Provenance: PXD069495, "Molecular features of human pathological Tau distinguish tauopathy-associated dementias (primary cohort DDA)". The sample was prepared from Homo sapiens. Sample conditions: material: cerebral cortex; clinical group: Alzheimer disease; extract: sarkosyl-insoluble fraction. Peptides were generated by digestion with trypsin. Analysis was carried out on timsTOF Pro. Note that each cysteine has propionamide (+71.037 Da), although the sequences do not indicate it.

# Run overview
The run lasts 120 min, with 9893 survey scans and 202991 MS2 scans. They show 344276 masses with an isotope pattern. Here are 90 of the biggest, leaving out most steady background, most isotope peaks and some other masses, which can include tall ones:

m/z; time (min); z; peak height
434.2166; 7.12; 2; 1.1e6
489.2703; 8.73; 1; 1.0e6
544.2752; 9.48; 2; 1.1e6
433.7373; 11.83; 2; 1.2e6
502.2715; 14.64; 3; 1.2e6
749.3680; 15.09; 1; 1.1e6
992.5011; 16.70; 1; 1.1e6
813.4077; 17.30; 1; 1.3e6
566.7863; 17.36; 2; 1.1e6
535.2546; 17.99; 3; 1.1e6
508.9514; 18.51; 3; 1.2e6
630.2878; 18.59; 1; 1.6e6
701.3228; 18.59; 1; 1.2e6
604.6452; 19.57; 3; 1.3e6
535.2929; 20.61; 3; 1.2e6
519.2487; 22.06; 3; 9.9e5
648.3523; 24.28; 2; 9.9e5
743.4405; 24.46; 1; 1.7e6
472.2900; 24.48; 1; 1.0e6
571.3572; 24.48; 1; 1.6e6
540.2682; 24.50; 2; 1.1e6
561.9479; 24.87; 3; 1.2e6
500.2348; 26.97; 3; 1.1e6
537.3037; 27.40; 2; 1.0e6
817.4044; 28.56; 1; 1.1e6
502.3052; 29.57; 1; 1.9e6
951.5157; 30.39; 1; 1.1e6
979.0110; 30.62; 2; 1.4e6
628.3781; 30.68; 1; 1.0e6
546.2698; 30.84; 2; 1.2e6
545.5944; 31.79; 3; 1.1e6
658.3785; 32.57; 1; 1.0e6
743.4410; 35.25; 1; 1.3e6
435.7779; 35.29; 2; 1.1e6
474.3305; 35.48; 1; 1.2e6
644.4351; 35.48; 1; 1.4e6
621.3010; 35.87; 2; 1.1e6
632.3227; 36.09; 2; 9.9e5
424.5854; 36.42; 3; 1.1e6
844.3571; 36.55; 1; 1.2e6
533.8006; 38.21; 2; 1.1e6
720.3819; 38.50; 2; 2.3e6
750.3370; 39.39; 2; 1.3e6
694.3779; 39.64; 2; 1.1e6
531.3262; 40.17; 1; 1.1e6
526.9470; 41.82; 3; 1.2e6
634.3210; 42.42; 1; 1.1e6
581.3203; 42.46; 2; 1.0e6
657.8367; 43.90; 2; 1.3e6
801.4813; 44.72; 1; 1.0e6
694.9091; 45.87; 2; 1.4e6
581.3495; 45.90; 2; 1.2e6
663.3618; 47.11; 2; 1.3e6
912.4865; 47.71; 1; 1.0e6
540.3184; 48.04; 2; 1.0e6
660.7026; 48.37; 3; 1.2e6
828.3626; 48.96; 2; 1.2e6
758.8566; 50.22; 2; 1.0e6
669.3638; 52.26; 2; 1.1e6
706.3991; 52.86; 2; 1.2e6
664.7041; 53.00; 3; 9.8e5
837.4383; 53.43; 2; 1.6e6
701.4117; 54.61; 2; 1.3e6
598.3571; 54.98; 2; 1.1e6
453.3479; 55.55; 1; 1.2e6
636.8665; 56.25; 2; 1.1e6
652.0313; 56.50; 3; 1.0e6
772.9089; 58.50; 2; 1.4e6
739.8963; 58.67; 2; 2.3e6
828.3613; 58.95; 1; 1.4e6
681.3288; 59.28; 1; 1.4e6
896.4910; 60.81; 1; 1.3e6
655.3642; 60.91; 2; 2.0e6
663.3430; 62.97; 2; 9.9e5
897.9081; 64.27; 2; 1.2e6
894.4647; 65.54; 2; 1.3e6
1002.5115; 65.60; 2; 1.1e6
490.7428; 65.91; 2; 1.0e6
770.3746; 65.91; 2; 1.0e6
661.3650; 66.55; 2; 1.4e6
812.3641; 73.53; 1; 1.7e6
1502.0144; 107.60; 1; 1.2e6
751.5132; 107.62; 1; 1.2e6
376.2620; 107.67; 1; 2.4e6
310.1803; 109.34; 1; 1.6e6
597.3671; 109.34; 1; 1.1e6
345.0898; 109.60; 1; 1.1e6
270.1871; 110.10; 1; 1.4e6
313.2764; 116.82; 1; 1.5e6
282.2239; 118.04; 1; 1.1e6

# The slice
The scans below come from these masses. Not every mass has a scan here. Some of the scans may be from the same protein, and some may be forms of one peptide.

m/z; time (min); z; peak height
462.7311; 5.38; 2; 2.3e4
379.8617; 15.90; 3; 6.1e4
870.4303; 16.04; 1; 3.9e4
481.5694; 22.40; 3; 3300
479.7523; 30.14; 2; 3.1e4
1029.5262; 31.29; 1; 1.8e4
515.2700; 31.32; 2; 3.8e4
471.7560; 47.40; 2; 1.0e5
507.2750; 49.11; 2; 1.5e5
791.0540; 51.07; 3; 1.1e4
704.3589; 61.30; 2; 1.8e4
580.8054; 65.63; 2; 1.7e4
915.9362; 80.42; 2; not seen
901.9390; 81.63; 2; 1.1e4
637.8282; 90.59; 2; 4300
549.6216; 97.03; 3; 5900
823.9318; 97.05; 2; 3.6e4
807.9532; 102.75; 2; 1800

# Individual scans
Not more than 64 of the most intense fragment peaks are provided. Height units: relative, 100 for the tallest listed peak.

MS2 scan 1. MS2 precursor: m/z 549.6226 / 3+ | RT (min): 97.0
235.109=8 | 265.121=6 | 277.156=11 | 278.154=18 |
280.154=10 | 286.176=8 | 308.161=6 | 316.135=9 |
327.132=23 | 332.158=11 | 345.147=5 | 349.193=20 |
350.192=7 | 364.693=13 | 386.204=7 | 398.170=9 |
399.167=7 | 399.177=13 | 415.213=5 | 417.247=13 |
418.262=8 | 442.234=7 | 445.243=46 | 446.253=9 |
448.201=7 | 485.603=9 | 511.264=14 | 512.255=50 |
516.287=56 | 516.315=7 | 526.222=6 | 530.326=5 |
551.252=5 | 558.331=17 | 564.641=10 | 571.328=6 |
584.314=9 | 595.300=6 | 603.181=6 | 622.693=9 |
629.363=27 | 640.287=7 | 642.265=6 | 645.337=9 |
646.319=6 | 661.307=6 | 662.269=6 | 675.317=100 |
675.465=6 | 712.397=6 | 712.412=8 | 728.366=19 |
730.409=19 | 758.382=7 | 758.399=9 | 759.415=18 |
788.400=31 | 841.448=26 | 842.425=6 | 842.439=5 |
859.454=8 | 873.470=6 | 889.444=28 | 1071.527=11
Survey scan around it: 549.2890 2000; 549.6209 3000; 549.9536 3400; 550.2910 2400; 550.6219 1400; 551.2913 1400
Fragment ions: 278.154 y2+ | 349.193 y3+ | 512.255 y4+ | 675.317 y5+ | 788.400 y6+ | 889.444 y7+ | 445.243 b4+ | 558.331 b5+ | 629.363 b6+ | 758.399 b7+ | 859.454 b8+ | 332.158 y3-NH3+ | 1071.527 y9-H2O+ | 758.382 y13-H2O++ | 841.448 b8-H2O+ | 417.247 a4+ | 730.409 a7+ | 235.109 internal AY | 277.156 internal YL | 327.132 internal YY | 398.170 internal YYA
Possible sequences:
1) IPAYLAETLYYAMK 0.99

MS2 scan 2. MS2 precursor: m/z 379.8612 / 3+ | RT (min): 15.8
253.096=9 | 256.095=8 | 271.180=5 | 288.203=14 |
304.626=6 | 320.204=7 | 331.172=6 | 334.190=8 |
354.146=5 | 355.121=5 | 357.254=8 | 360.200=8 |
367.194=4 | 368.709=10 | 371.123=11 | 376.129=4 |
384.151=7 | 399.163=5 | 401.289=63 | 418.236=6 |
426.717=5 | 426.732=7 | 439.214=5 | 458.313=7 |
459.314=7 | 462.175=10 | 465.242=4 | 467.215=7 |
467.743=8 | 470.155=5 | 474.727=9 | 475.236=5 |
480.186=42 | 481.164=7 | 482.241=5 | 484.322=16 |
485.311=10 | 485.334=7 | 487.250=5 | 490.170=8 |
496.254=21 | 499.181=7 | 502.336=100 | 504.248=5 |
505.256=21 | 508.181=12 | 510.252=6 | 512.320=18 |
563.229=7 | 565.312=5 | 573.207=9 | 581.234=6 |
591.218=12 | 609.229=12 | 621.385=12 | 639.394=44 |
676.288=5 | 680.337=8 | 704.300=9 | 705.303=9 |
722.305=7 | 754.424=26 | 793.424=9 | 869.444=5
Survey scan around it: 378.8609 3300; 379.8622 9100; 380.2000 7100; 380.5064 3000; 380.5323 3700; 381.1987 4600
Fragment ions: 288.203 y2+ | 401.289 y3+ | 502.336 y4+ | 639.394 y5+ | 320.204 y5++ | 754.424 y6+ | 869.444 y7+ | 505.256 y9++ | 384.151 b5+ | 499.181 b6+ | 271.180 y2-NH3+ | 484.322 y4-H2O+ | 485.311 y4-NH3+ | 621.385 y5-H2O+ | 368.709 y6-H2O++ | 426.717 y7-NH3++ | 467.743 y8-H2O++ | 496.254 y9-H2O++ | 481.164 b6-H2O+ | 256.095 internal GT(-h2o)D | 371.123 internal GT(-h2o)DD
Possible sequences:
1) GAGT(-h2o)DDHTLIR 0.70
2) GAGTD(-h2o)DHTLIR 0.10
3) GAGTDD(-h2o)HTLIR 0.05

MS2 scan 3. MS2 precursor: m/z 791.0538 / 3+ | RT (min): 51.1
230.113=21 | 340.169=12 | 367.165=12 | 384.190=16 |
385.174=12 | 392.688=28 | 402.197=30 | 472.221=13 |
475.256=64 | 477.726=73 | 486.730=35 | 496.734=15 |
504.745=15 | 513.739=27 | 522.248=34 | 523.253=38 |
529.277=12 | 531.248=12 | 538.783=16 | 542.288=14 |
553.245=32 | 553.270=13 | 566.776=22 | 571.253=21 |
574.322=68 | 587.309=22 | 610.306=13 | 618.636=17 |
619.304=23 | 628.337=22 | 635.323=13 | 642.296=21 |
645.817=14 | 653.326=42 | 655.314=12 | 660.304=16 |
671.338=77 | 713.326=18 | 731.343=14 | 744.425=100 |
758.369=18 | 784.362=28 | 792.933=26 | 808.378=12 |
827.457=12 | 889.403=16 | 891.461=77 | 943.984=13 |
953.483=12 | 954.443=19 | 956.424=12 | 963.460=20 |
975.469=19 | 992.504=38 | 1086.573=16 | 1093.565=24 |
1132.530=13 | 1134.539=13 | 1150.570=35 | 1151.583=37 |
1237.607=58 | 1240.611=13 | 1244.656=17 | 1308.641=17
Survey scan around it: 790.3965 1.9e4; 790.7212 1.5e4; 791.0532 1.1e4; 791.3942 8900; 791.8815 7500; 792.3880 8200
Fragment ions: none
Possible sequences: no reliable match
Part of the spectrum fits: QTTAPATMSTAASGTTM(ox)GLVEQAK/3 at m/z 790.39, with 230.113 b2+ | 402.197 b4+ | 574.322 y5+ | 671.338 b7+ | 744.425 y7+ | 889.403 b9+ | 891.461 y8+ | 992.504 y9+ | 1132.530 b12+ | 1150.570 y11+ | 1237.607 y12+ | 1308.641 y13+

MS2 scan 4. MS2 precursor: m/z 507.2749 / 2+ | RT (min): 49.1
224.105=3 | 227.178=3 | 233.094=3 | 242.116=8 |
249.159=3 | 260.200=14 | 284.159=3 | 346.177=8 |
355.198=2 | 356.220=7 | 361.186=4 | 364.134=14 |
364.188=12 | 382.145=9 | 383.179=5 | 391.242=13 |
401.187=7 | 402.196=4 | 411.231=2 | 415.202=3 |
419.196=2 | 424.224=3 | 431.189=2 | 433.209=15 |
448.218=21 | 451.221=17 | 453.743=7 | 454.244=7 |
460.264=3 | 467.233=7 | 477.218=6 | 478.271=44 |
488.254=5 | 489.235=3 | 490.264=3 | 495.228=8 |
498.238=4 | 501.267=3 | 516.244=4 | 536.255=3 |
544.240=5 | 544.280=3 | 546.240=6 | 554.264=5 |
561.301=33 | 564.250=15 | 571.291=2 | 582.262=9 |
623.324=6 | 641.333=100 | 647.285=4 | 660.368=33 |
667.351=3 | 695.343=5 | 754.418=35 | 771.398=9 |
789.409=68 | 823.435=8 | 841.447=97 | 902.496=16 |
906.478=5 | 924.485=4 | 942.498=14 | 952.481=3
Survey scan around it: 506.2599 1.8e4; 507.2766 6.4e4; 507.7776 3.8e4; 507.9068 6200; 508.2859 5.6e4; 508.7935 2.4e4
Fragment ions: 260.200 y2+ | 391.242 y3+ | 478.271 y4+ | 641.333 y5+ | 754.418 y6+ | 841.447 y7+ | 942.498 y8+ | 460.264 y4-H2O+ | 623.324 y5-H2O+ | 823.435 y7-H2O+ | 924.485 y8-H2O+ | 242.116 b3-H2O+ | 355.198 b4-H2O+ | 346.177 internal SLY-H2O | 364.134 internal YSM-H2O | 364.188 internal SLY | 382.145 internal YSM | 451.221 internal SLYS | 495.228 internal LYSM
Possible sequences:
1) ATSLYSMIK 0.99

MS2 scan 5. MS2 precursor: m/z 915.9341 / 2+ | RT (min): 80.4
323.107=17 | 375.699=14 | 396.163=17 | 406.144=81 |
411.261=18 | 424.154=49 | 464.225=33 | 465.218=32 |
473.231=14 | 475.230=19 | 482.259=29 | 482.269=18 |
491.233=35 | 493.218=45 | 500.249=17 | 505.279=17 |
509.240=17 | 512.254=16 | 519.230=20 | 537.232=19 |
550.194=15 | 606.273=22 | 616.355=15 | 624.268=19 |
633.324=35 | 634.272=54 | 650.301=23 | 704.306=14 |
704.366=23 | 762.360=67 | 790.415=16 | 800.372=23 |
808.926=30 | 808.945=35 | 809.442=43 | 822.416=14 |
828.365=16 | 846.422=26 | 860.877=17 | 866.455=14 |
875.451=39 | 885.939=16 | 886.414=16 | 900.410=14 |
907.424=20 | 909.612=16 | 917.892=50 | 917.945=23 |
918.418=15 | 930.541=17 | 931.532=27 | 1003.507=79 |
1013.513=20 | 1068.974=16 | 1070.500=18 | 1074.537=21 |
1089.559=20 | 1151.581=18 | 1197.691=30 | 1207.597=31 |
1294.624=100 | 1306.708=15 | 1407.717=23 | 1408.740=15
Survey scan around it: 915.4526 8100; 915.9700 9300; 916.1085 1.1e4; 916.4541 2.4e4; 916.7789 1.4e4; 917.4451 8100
Fragment ions: 633.324 y5+ | 762.360 y6+ | 875.451 y7+ | 1003.507 y8+ | 1207.597 y10+ | 1294.624 y11+ | 1407.717 y12+ | 704.366 y12++ | 323.107 b2+ | 424.154 b3+ | 537.232 b4+ | 624.268 b5+ | 828.365 b7+ | 406.144 b3-H2O+ | 519.230 b4-H2O+ | 396.163 a3+ | 509.240 a4+ | 800.372 a7+ | 907.424 prec-NH3++
Possible sequences:
1) (fo)-YMTISGFQIEETIDR 0.90

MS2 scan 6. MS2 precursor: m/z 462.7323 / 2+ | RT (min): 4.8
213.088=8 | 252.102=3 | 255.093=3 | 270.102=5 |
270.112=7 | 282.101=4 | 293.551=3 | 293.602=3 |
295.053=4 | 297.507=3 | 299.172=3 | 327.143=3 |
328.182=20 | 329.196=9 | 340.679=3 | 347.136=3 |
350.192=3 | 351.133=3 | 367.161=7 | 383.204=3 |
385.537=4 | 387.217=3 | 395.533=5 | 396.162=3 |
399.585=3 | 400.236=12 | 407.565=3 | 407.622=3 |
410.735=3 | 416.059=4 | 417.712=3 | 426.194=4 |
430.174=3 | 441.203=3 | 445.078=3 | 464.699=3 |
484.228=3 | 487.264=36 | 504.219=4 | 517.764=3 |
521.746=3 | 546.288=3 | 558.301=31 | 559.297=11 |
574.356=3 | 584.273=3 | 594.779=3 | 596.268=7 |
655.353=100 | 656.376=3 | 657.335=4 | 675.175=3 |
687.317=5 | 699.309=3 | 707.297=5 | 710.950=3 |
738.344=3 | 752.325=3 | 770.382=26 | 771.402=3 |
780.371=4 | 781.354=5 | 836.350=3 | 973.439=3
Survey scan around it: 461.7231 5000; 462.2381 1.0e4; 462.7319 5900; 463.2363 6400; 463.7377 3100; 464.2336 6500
Fragment ions: 329.196 y3+ | 400.236 y4+ | 487.264 y5+ | 558.301 y6+ | 655.353 y7+ | 328.182 y7++ | 770.382 y8+ | 270.112 b3+ | 367.161 b4+ | 596.268 b7+ | 383.204 y4-NH3+ | 252.102 b3-H2O+ | 213.088 internal PD
Possible sequences:
1) GPDPASAPGR 0.99

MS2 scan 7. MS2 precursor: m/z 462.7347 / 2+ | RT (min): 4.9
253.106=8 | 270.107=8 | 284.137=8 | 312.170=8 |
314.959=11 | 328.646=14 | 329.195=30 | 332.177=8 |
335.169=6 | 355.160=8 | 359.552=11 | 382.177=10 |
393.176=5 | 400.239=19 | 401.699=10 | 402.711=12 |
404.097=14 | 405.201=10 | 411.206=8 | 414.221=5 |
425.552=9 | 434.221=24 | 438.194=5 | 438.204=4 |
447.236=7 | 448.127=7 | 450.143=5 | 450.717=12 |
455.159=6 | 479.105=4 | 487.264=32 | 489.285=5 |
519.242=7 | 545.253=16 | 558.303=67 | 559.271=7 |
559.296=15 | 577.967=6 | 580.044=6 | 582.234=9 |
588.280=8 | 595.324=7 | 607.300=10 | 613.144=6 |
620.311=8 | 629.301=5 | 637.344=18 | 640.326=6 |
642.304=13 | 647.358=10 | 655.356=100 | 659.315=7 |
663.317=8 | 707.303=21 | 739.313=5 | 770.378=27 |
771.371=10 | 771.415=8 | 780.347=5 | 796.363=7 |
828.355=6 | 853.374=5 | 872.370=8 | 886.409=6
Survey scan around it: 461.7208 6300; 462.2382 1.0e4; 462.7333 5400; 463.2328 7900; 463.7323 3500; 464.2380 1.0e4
Same precursor as scan 6 and at about the same time. The peaks in common include scan 6's b3+, y3+, y5+, y6+, y7+ and y8+.
Fragment ions: 329.195 y3+ | 487.264 y5+ | 558.303 y6+ | 655.356 y7+ | 770.378 y8+ | 434.221 y9++ | 270.107 b3+ | 312.170 y3-NH3+ | 637.344 y7-H2O+
Possible sequences:
1) GPDPASAPGR 0.99

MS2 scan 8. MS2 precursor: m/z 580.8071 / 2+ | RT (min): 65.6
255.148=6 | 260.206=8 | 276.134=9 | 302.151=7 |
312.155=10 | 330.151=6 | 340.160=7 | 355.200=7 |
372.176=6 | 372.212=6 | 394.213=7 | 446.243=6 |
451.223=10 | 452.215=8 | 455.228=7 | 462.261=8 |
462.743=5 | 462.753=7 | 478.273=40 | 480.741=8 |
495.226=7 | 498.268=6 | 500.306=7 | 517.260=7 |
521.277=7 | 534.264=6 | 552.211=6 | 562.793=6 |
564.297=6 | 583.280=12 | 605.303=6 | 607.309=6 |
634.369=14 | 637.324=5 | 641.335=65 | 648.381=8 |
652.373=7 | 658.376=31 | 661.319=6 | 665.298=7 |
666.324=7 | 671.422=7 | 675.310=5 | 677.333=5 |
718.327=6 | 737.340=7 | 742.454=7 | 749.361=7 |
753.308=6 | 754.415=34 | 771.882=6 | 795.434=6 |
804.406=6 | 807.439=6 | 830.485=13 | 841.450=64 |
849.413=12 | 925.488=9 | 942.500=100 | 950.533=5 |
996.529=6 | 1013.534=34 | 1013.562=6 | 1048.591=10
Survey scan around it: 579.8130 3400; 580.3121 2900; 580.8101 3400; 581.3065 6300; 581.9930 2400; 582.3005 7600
Relative to scan 4, the neutral mass is about 147.06 Da heavier. Recurring here: scan 4's y4+, y5+, y6+, y7+ and y8+.
Fragment ions: 478.273 y4+ | 641.335 y5+ | 754.415 y6+ | 841.450 y7+ | 942.500 y8+ | 1013.534 y9+ | 462.743 y8-H2O++ | 498.268 y9-H2O++ | 302.151 b3-H2O+ | 451.223 internal SLYS | 495.226 internal LYSM
Possible sequences:
1) FATSLYSMIK 0.99

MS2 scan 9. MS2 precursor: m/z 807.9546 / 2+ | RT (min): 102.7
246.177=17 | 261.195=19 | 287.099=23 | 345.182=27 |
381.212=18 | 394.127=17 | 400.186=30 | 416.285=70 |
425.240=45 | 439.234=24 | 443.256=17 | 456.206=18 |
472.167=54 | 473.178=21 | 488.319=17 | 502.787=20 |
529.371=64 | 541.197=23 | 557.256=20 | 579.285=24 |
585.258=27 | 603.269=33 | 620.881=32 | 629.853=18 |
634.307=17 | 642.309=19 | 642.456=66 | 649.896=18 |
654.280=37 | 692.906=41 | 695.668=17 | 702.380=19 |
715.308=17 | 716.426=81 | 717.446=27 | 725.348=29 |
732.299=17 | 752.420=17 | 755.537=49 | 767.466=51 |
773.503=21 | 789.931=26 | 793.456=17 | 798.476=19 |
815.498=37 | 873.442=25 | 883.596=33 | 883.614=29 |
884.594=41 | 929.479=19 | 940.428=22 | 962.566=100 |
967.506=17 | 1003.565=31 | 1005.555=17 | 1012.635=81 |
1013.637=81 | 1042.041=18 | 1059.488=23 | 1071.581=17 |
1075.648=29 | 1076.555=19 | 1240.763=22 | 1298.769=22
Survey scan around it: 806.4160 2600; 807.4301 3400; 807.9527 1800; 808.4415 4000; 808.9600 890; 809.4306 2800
Fragment ions: 246.177 y2+ | 416.285 y4+ | 529.371 y5+ | 642.456 y6+ | 755.537 y7+ | 883.596 y8+ | 1012.635 y9+ | 1240.763 y11+ | 620.881 y11++ | 692.906 y13++ | 603.269 b6+ | 732.299 b7+ | 472.167 b5-H2O+ | 585.258 b6-H2O+ | 1013.637 y9+ isotope
Possible sequences:
1) ETSGN(deam)LEQLLLAVVK 0.95

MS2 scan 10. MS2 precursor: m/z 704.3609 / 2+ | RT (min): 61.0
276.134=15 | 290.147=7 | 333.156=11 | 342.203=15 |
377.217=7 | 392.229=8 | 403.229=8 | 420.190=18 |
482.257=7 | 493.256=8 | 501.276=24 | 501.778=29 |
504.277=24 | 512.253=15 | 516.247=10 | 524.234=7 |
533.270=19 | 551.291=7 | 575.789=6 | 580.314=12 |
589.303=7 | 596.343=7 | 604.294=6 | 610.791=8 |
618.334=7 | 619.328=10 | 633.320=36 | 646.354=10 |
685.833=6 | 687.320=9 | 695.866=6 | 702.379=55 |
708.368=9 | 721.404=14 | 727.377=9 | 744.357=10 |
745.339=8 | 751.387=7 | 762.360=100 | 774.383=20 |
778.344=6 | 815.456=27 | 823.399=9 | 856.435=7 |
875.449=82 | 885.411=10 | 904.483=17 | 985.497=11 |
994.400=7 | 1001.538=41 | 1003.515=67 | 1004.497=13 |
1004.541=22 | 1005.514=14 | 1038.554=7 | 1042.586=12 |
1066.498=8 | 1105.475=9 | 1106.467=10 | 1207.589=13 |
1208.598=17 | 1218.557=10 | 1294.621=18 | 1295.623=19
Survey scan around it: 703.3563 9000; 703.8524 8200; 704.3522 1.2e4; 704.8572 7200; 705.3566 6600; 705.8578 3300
Relative to scan 5, this peptide measures about 423.15 Da lighter. Shared peaks include that scan's y5+, y6+, y7+, y8+, y10+ and y11+.
Fragment ions: 290.147 y2+ | 403.229 y3+ | 504.277 y4+ | 633.320 y5+ | 762.360 y6+ | 875.449 y7+ | 1003.515 y8+ | 575.789 y9++ | 1207.589 y10+ | 604.294 y10++ | 1294.621 y11+ | 533.270 b5+ | 646.354 b6+ | 744.357 y6-H2O+ | 745.339 y6-NH3+ | 985.497 y8-H2O+ | 493.256 y8-H2O++ | 516.247 b5-NH3+ | 276.134 internal FQ | 333.156 internal GFQ | 420.190 internal SGFQ | 1208.598 y10+ isotope | 1295.623 y11+ isotope
Possible sequences:
1) ISGFQIEETIDR 0.99

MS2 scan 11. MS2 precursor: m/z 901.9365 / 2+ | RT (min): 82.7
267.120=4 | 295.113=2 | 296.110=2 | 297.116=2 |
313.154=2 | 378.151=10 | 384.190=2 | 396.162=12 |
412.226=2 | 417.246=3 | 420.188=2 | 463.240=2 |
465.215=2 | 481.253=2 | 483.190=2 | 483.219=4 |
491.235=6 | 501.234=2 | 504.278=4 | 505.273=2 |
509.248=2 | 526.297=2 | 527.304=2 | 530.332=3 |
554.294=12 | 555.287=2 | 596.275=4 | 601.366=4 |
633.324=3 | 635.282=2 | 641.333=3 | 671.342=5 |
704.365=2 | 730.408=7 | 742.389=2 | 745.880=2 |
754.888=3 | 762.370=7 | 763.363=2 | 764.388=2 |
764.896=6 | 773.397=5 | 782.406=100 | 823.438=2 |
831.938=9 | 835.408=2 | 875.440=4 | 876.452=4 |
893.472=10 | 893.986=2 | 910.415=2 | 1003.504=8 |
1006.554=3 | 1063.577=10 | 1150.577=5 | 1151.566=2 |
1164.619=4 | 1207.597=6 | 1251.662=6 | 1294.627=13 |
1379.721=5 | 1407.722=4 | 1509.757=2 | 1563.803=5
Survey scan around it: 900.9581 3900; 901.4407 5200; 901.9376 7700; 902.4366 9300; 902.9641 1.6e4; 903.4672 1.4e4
Compared with scan 5, the neutral mass is about 28.00 Da lighter. Shared peaks include scan 5's y5+, y6+, y7+, y8+, y10+, y11+, y12+ and y12++. Shifted by that mass: scan 5's b2+ to 295.113, b3+ to 396.162, b4+ to 509.248, b5+ to 596.275.
Fragment ions: 504.278 y4+ | 633.324 y5+ | 762.370 y6+ | 875.440 y7+ | 1003.504 y8+ | 1150.577 y9+ | 1207.597 y10+ | 1294.627 y11+ | 1407.722 y12+ | 704.365 y12++ | 754.888 y13++ | 295.113 b2+ | 396.162 b3+ | 509.248 b4+ | 596.275 b5+ | 745.880 y13-H2O++ | 378.151 b3-H2O+ | 491.235 b4-H2O+ | 635.282 b6-H2O+ | 910.415 b8-H2O+ | 267.120 a2+ | 481.253 a4+ | 420.188 internal SGFQ
Possible sequences:
1) YMTISGFQIEETIDR 0.99

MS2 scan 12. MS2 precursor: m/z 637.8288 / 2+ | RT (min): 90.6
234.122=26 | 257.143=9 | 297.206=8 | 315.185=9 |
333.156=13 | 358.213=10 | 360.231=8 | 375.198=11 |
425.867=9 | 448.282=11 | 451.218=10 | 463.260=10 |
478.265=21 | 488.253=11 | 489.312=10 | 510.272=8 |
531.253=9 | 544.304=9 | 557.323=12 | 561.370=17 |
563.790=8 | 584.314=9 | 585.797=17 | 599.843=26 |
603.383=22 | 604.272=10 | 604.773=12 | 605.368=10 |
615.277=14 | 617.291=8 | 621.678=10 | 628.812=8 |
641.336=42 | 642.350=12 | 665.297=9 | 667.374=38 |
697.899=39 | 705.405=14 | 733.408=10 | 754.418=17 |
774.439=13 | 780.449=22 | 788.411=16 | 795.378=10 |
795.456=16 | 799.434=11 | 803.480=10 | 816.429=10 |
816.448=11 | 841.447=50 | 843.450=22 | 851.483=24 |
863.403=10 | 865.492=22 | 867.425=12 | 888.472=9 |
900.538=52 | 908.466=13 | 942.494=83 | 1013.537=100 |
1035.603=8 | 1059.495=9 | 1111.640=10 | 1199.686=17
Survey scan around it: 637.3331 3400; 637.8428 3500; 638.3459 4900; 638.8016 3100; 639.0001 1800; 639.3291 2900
Compared with scan 8, the neutral mass is about 114.04 Da heavier. Recurring here: scan 8's y4+, y5+, y6+, y7+, y8+ and y9+.
Fragment ions: 478.265 y4+ | 641.336 y5+ | 754.418 y6+ | 841.447 y7+ | 942.494 y8+ | 1013.537 y9+ | 333.156 b3+ | 617.291 b6-NH3+ | 234.122 a2+ | 628.812 prec-H2O++ | 451.218 internal SLYS
Possible sequences:
1) NFATSLYSMIK 0.99

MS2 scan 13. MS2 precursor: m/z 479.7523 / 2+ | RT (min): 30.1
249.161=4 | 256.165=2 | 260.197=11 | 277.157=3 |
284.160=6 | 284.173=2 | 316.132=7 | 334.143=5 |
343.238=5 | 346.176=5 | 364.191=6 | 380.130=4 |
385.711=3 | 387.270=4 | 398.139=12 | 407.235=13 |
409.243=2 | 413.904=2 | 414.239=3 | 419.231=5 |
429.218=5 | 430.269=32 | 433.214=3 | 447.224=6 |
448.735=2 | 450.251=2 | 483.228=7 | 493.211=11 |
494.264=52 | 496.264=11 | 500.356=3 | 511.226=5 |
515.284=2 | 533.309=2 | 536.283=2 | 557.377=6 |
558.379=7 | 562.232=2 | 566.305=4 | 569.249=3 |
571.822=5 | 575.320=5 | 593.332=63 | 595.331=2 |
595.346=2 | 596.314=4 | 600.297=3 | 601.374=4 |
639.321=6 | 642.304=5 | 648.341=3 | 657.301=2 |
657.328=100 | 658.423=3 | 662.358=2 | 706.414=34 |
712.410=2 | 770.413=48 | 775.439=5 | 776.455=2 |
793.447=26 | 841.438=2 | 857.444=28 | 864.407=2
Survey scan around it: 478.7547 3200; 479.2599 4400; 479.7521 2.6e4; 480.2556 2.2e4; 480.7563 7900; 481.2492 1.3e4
Fragment ions: 260.197 y2+ | 407.235 y3+ | 494.264 y4+ | 657.328 y5+ | 770.413 y6+ | 385.711 y6++ | 857.444 y7+ | 430.269 y4-CH4SO+ | 593.332 y5-CH4SO+ | 639.321 y5-H2O+ | 706.414 y6-CH4SO+ | 793.447 y7-CH4SO+ | 284.160 b3-H2O+ | 447.224 b4-H2O+ | 249.161 internal LY-CO | 277.157 internal LY | 380.130 internal YSM(ox)-H2O | 398.139 internal YSM(ox) | 511.226 internal LYSM(ox)
Possible sequences:
1) TSLYSM(ox)IK 0.99

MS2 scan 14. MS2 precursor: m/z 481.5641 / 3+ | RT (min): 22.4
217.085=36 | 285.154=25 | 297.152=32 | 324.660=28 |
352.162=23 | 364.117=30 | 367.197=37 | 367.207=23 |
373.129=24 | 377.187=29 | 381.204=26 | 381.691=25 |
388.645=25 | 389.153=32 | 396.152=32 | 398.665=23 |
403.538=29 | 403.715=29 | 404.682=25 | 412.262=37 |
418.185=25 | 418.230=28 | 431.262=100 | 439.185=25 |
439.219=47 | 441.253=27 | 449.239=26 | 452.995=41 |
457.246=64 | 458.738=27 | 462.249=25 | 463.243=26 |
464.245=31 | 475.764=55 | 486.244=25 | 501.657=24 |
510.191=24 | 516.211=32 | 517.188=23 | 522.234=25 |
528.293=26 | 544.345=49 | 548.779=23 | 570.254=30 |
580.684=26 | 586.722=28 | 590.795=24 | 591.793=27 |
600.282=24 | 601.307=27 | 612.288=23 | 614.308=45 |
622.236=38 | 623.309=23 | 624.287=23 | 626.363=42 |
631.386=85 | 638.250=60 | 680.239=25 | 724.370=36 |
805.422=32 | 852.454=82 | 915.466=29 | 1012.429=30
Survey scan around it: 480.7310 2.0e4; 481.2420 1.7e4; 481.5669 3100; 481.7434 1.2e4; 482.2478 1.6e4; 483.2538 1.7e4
Fragment ions: 431.262 y4+ | 544.345 y5+ | 631.386 y6+ | 805.422 y7+ | 373.129 b3+ | 510.191 b4+ | 638.250 b5+ | 1012.429 b8+ | 915.466 y8-H2O+ | 458.738 y8-NH3++ | 590.795 y10-H2O++ | 217.085 a2+ | 285.154 internal LGN
Possible sequences:
1) DEQHQCSLGNLK 0.99

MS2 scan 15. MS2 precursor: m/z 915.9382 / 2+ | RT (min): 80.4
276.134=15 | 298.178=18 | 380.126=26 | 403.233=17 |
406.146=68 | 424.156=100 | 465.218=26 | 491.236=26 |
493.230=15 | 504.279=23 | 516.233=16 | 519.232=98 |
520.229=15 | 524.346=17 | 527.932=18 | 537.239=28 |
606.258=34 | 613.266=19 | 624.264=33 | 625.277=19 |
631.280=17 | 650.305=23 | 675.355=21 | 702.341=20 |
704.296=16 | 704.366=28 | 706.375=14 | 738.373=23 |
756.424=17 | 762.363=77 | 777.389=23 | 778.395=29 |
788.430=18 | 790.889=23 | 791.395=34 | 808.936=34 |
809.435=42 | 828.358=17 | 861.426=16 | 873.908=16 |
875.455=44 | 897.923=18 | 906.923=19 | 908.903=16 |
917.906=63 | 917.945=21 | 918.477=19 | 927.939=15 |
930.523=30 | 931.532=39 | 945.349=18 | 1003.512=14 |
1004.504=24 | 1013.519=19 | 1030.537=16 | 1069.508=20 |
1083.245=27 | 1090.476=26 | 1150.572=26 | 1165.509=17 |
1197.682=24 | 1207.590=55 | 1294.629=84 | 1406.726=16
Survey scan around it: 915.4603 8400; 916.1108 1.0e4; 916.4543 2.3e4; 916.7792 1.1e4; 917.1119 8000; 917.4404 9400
The same precursor as scan 5 and at about the same time. Recurring here: scan 5's b5+, b7+, y6+, y7+, y8+, y10+, y11+ and y12++.
Fragment ions: 403.233 y3+ | 504.279 y4+ | 762.363 y6+ | 875.455 y7+ | 1003.512 y8+ | 1150.572 y9+ | 1207.590 y10+ | 1294.629 y11+ | 704.366 y12++ | 424.156 b3+ | 537.239 b4+ | 624.264 b5+ | 828.358 b7+ | 1069.508 b9+ | 406.146 b3-H2O+ | 519.232 b4-H2O+ | 606.258 b5-H2O+ | 906.923 prec-H2O++ | 276.134 internal FQ
Possible sequences:
1) (fo)-YMTISGFQIEETIDR 0.90

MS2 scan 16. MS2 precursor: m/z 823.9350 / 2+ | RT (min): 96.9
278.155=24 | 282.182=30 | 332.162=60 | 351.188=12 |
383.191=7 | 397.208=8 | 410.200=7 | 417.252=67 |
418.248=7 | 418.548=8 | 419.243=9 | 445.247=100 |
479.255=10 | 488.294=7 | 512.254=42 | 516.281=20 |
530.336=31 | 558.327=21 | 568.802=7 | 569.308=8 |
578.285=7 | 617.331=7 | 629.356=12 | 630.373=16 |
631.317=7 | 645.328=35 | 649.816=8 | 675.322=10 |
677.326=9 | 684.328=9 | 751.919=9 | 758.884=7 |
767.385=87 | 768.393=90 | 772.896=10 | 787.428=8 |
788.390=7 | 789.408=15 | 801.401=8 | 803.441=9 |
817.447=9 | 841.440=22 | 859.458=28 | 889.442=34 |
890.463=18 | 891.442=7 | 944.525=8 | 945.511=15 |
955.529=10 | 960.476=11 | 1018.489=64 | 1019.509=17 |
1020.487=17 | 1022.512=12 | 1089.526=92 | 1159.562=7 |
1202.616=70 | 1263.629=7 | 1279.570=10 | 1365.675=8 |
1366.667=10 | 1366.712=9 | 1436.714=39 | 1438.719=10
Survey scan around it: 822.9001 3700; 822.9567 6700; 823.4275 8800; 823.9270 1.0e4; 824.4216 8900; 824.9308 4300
Same neutral mass as scan 1, at another charge and at about the same time. The peaks in common include scan 1's b5+, b6+, b8+, y2+, y4+, y5+, y6+ and y7+.
Fragment ions: 278.155 y2+ | 512.254 y4+ | 675.322 y5+ | 788.390 y6+ | 889.442 y7+ | 1018.489 y8+ | 1089.526 y9+ | 1202.616 y10+ | 1365.675 y11+ | 1436.714 y12+ | 767.385 y13++ | 282.182 b3+ | 445.247 b4+ | 558.327 b5+ | 629.356 b6+ | 859.458 b8+ | 332.162 y3-NH3+ | 758.884 y13-NH3++ | 841.440 b8-H2O+ | 417.252 a4+ | 530.336 a5+ | 516.281 internal PAYLA | 645.328 internal PAYLAE | 1366.667 y11+ isotope
Possible sequences:
1) IPAYLAETLYYAMK 0.99

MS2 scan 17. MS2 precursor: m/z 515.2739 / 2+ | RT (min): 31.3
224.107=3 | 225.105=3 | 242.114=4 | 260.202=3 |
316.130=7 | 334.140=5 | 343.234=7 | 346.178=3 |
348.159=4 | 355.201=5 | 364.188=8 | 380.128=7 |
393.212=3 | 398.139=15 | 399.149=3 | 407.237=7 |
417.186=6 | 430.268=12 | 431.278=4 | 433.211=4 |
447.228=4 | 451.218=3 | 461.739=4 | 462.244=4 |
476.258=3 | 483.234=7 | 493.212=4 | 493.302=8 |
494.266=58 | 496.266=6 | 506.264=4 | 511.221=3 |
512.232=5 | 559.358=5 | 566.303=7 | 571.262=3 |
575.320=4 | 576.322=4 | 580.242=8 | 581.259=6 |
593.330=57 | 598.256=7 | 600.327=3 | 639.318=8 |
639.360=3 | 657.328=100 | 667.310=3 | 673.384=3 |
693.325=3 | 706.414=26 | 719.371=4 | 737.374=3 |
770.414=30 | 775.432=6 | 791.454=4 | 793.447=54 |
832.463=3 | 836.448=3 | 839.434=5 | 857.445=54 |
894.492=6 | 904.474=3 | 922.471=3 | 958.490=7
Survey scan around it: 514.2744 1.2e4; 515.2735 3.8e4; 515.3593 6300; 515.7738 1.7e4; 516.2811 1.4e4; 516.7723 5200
Relative to scan 4, the neutral mass is about 16.00 Da heavier. The peaks in common include scan 4's y2+. Moved by the same mass: that scan's y3+ to 407.237, y4+ to 494.266, y5+ to 657.328, y6+ to 770.414, y7+ to 857.445.
Fragment ions: 260.202 y2+ | 407.237 y3+ | 494.266 y4+ | 657.328 y5+ | 770.414 y6+ | 857.445 y7+ | 958.490 y8+ | 343.234 y3-CH4SO+ | 430.268 y4-CH4SO+ | 476.258 y4-H2O+ | 593.330 y5-CH4SO+ | 639.318 y5-H2O+ | 706.414 y6-CH4SO+ | 793.447 y7-CH4SO+ | 839.434 y7-H2O+ | 894.492 y8-CH4SO+ | 242.114 b3-H2O+ | 355.201 b4-H2O+ | 506.264 prec-H2O++ | 346.178 internal SLY-H2O | 348.159 internal SM(ox)I | 364.188 internal SLY | 380.128 internal YSM(ox)-H2O | 398.139 internal YSM(ox) | 451.218 internal SLYS | 511.221 internal LYSM(ox)
Possible sequences:
1) ATSLYSM(ox)IK 0.99

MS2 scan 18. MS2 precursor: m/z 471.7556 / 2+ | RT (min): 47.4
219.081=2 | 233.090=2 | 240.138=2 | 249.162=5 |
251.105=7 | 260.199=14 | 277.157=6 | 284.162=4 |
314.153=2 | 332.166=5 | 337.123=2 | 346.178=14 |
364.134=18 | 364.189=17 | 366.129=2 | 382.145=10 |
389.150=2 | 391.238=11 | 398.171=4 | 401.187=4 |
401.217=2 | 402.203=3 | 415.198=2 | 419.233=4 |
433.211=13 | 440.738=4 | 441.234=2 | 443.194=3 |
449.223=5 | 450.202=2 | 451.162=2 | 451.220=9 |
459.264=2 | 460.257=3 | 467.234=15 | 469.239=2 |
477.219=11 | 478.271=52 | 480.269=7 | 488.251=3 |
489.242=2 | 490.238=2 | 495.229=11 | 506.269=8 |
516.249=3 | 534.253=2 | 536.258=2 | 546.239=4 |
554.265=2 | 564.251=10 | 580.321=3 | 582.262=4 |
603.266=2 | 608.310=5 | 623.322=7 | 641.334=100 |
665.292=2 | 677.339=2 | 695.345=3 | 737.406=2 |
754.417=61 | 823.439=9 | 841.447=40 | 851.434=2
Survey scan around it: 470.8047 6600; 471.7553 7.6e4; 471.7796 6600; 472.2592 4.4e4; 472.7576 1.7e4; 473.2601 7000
Compared with scan 13, the neutral mass is about 15.99 Da lighter. Recurring here: that scan's y2+. Moved by the same mass: scan 13's y3+ to 391.238, y4+ to 478.271, y5+ to 641.334, y6+ to 754.417, y7+ to 841.447.
Fragment ions: 260.199 y2+ | 391.238 y3+ | 478.271 y4+ | 641.334 y5+ | 754.417 y6+ | 841.447 y7+ | 460.257 y4-H2O+ | 623.322 y5-H2O+ | 823.439 y7-H2O+ | 284.162 b3-H2O+ | 534.253 b5-H2O+ | 665.292 b6-H2O+ | 219.081 internal SM | 249.162 internal LY-CO | 251.105 internal YS | 277.157 internal LY | 314.153 internal SMI-H2O | 332.166 internal SMI | 346.178 internal SLY-H2O | 364.134 internal YSM-H2O | 364.189 internal SLY | 382.145 internal YSM | 451.220 internal SLYS | 495.229 internal LYSM
Possible sequences:
1) TSLYSMIK 0.99

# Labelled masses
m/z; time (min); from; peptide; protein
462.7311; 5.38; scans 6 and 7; GPDPASAPGR; RPH3A
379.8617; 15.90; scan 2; GAGT(-h2o)DDHTLIR (site uncertain); ANXA5
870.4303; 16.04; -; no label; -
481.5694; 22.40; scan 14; DEQHQCSLGNLK; ESYT2
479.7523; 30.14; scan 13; TSLYSM(ox)IK; ANXA5
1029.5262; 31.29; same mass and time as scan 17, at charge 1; ATSLYSM(ox)IK; ANXA5
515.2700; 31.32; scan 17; ATSLYSM(ox)IK; ANXA5
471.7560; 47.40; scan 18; TSLYSMIK; ANXA5
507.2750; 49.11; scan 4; ATSLYSMIK; ANXA5
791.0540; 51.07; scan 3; no label; -
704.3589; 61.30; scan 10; ISGFQIEETIDR; ANXA5
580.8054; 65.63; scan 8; FATSLYSMIK; ANXA5
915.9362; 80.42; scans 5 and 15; (fo)-YMTISGFQIEETIDR; ANXA5
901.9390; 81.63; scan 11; YMTISGFQIEETIDR; ANXA5
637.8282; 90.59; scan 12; NFATSLYSMIK; ANXA5
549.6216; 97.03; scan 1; IPAYLAETLYYAMK; ANXA5
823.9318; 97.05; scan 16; IPAYLAETLYYAMK; ANXA5
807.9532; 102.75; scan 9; ETSGN(deam)LEQLLLAVVK; ANXA5

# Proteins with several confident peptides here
- Scans 1, 2, 4, 5, 8, 9, 10, 11, 12, 13, 15, 16, 17 and 18: 9 peptides of Annexin A5 (ANXA5, P08758). These scans cover residues 213-242, 247-271 and 291-301 of its 320 residues.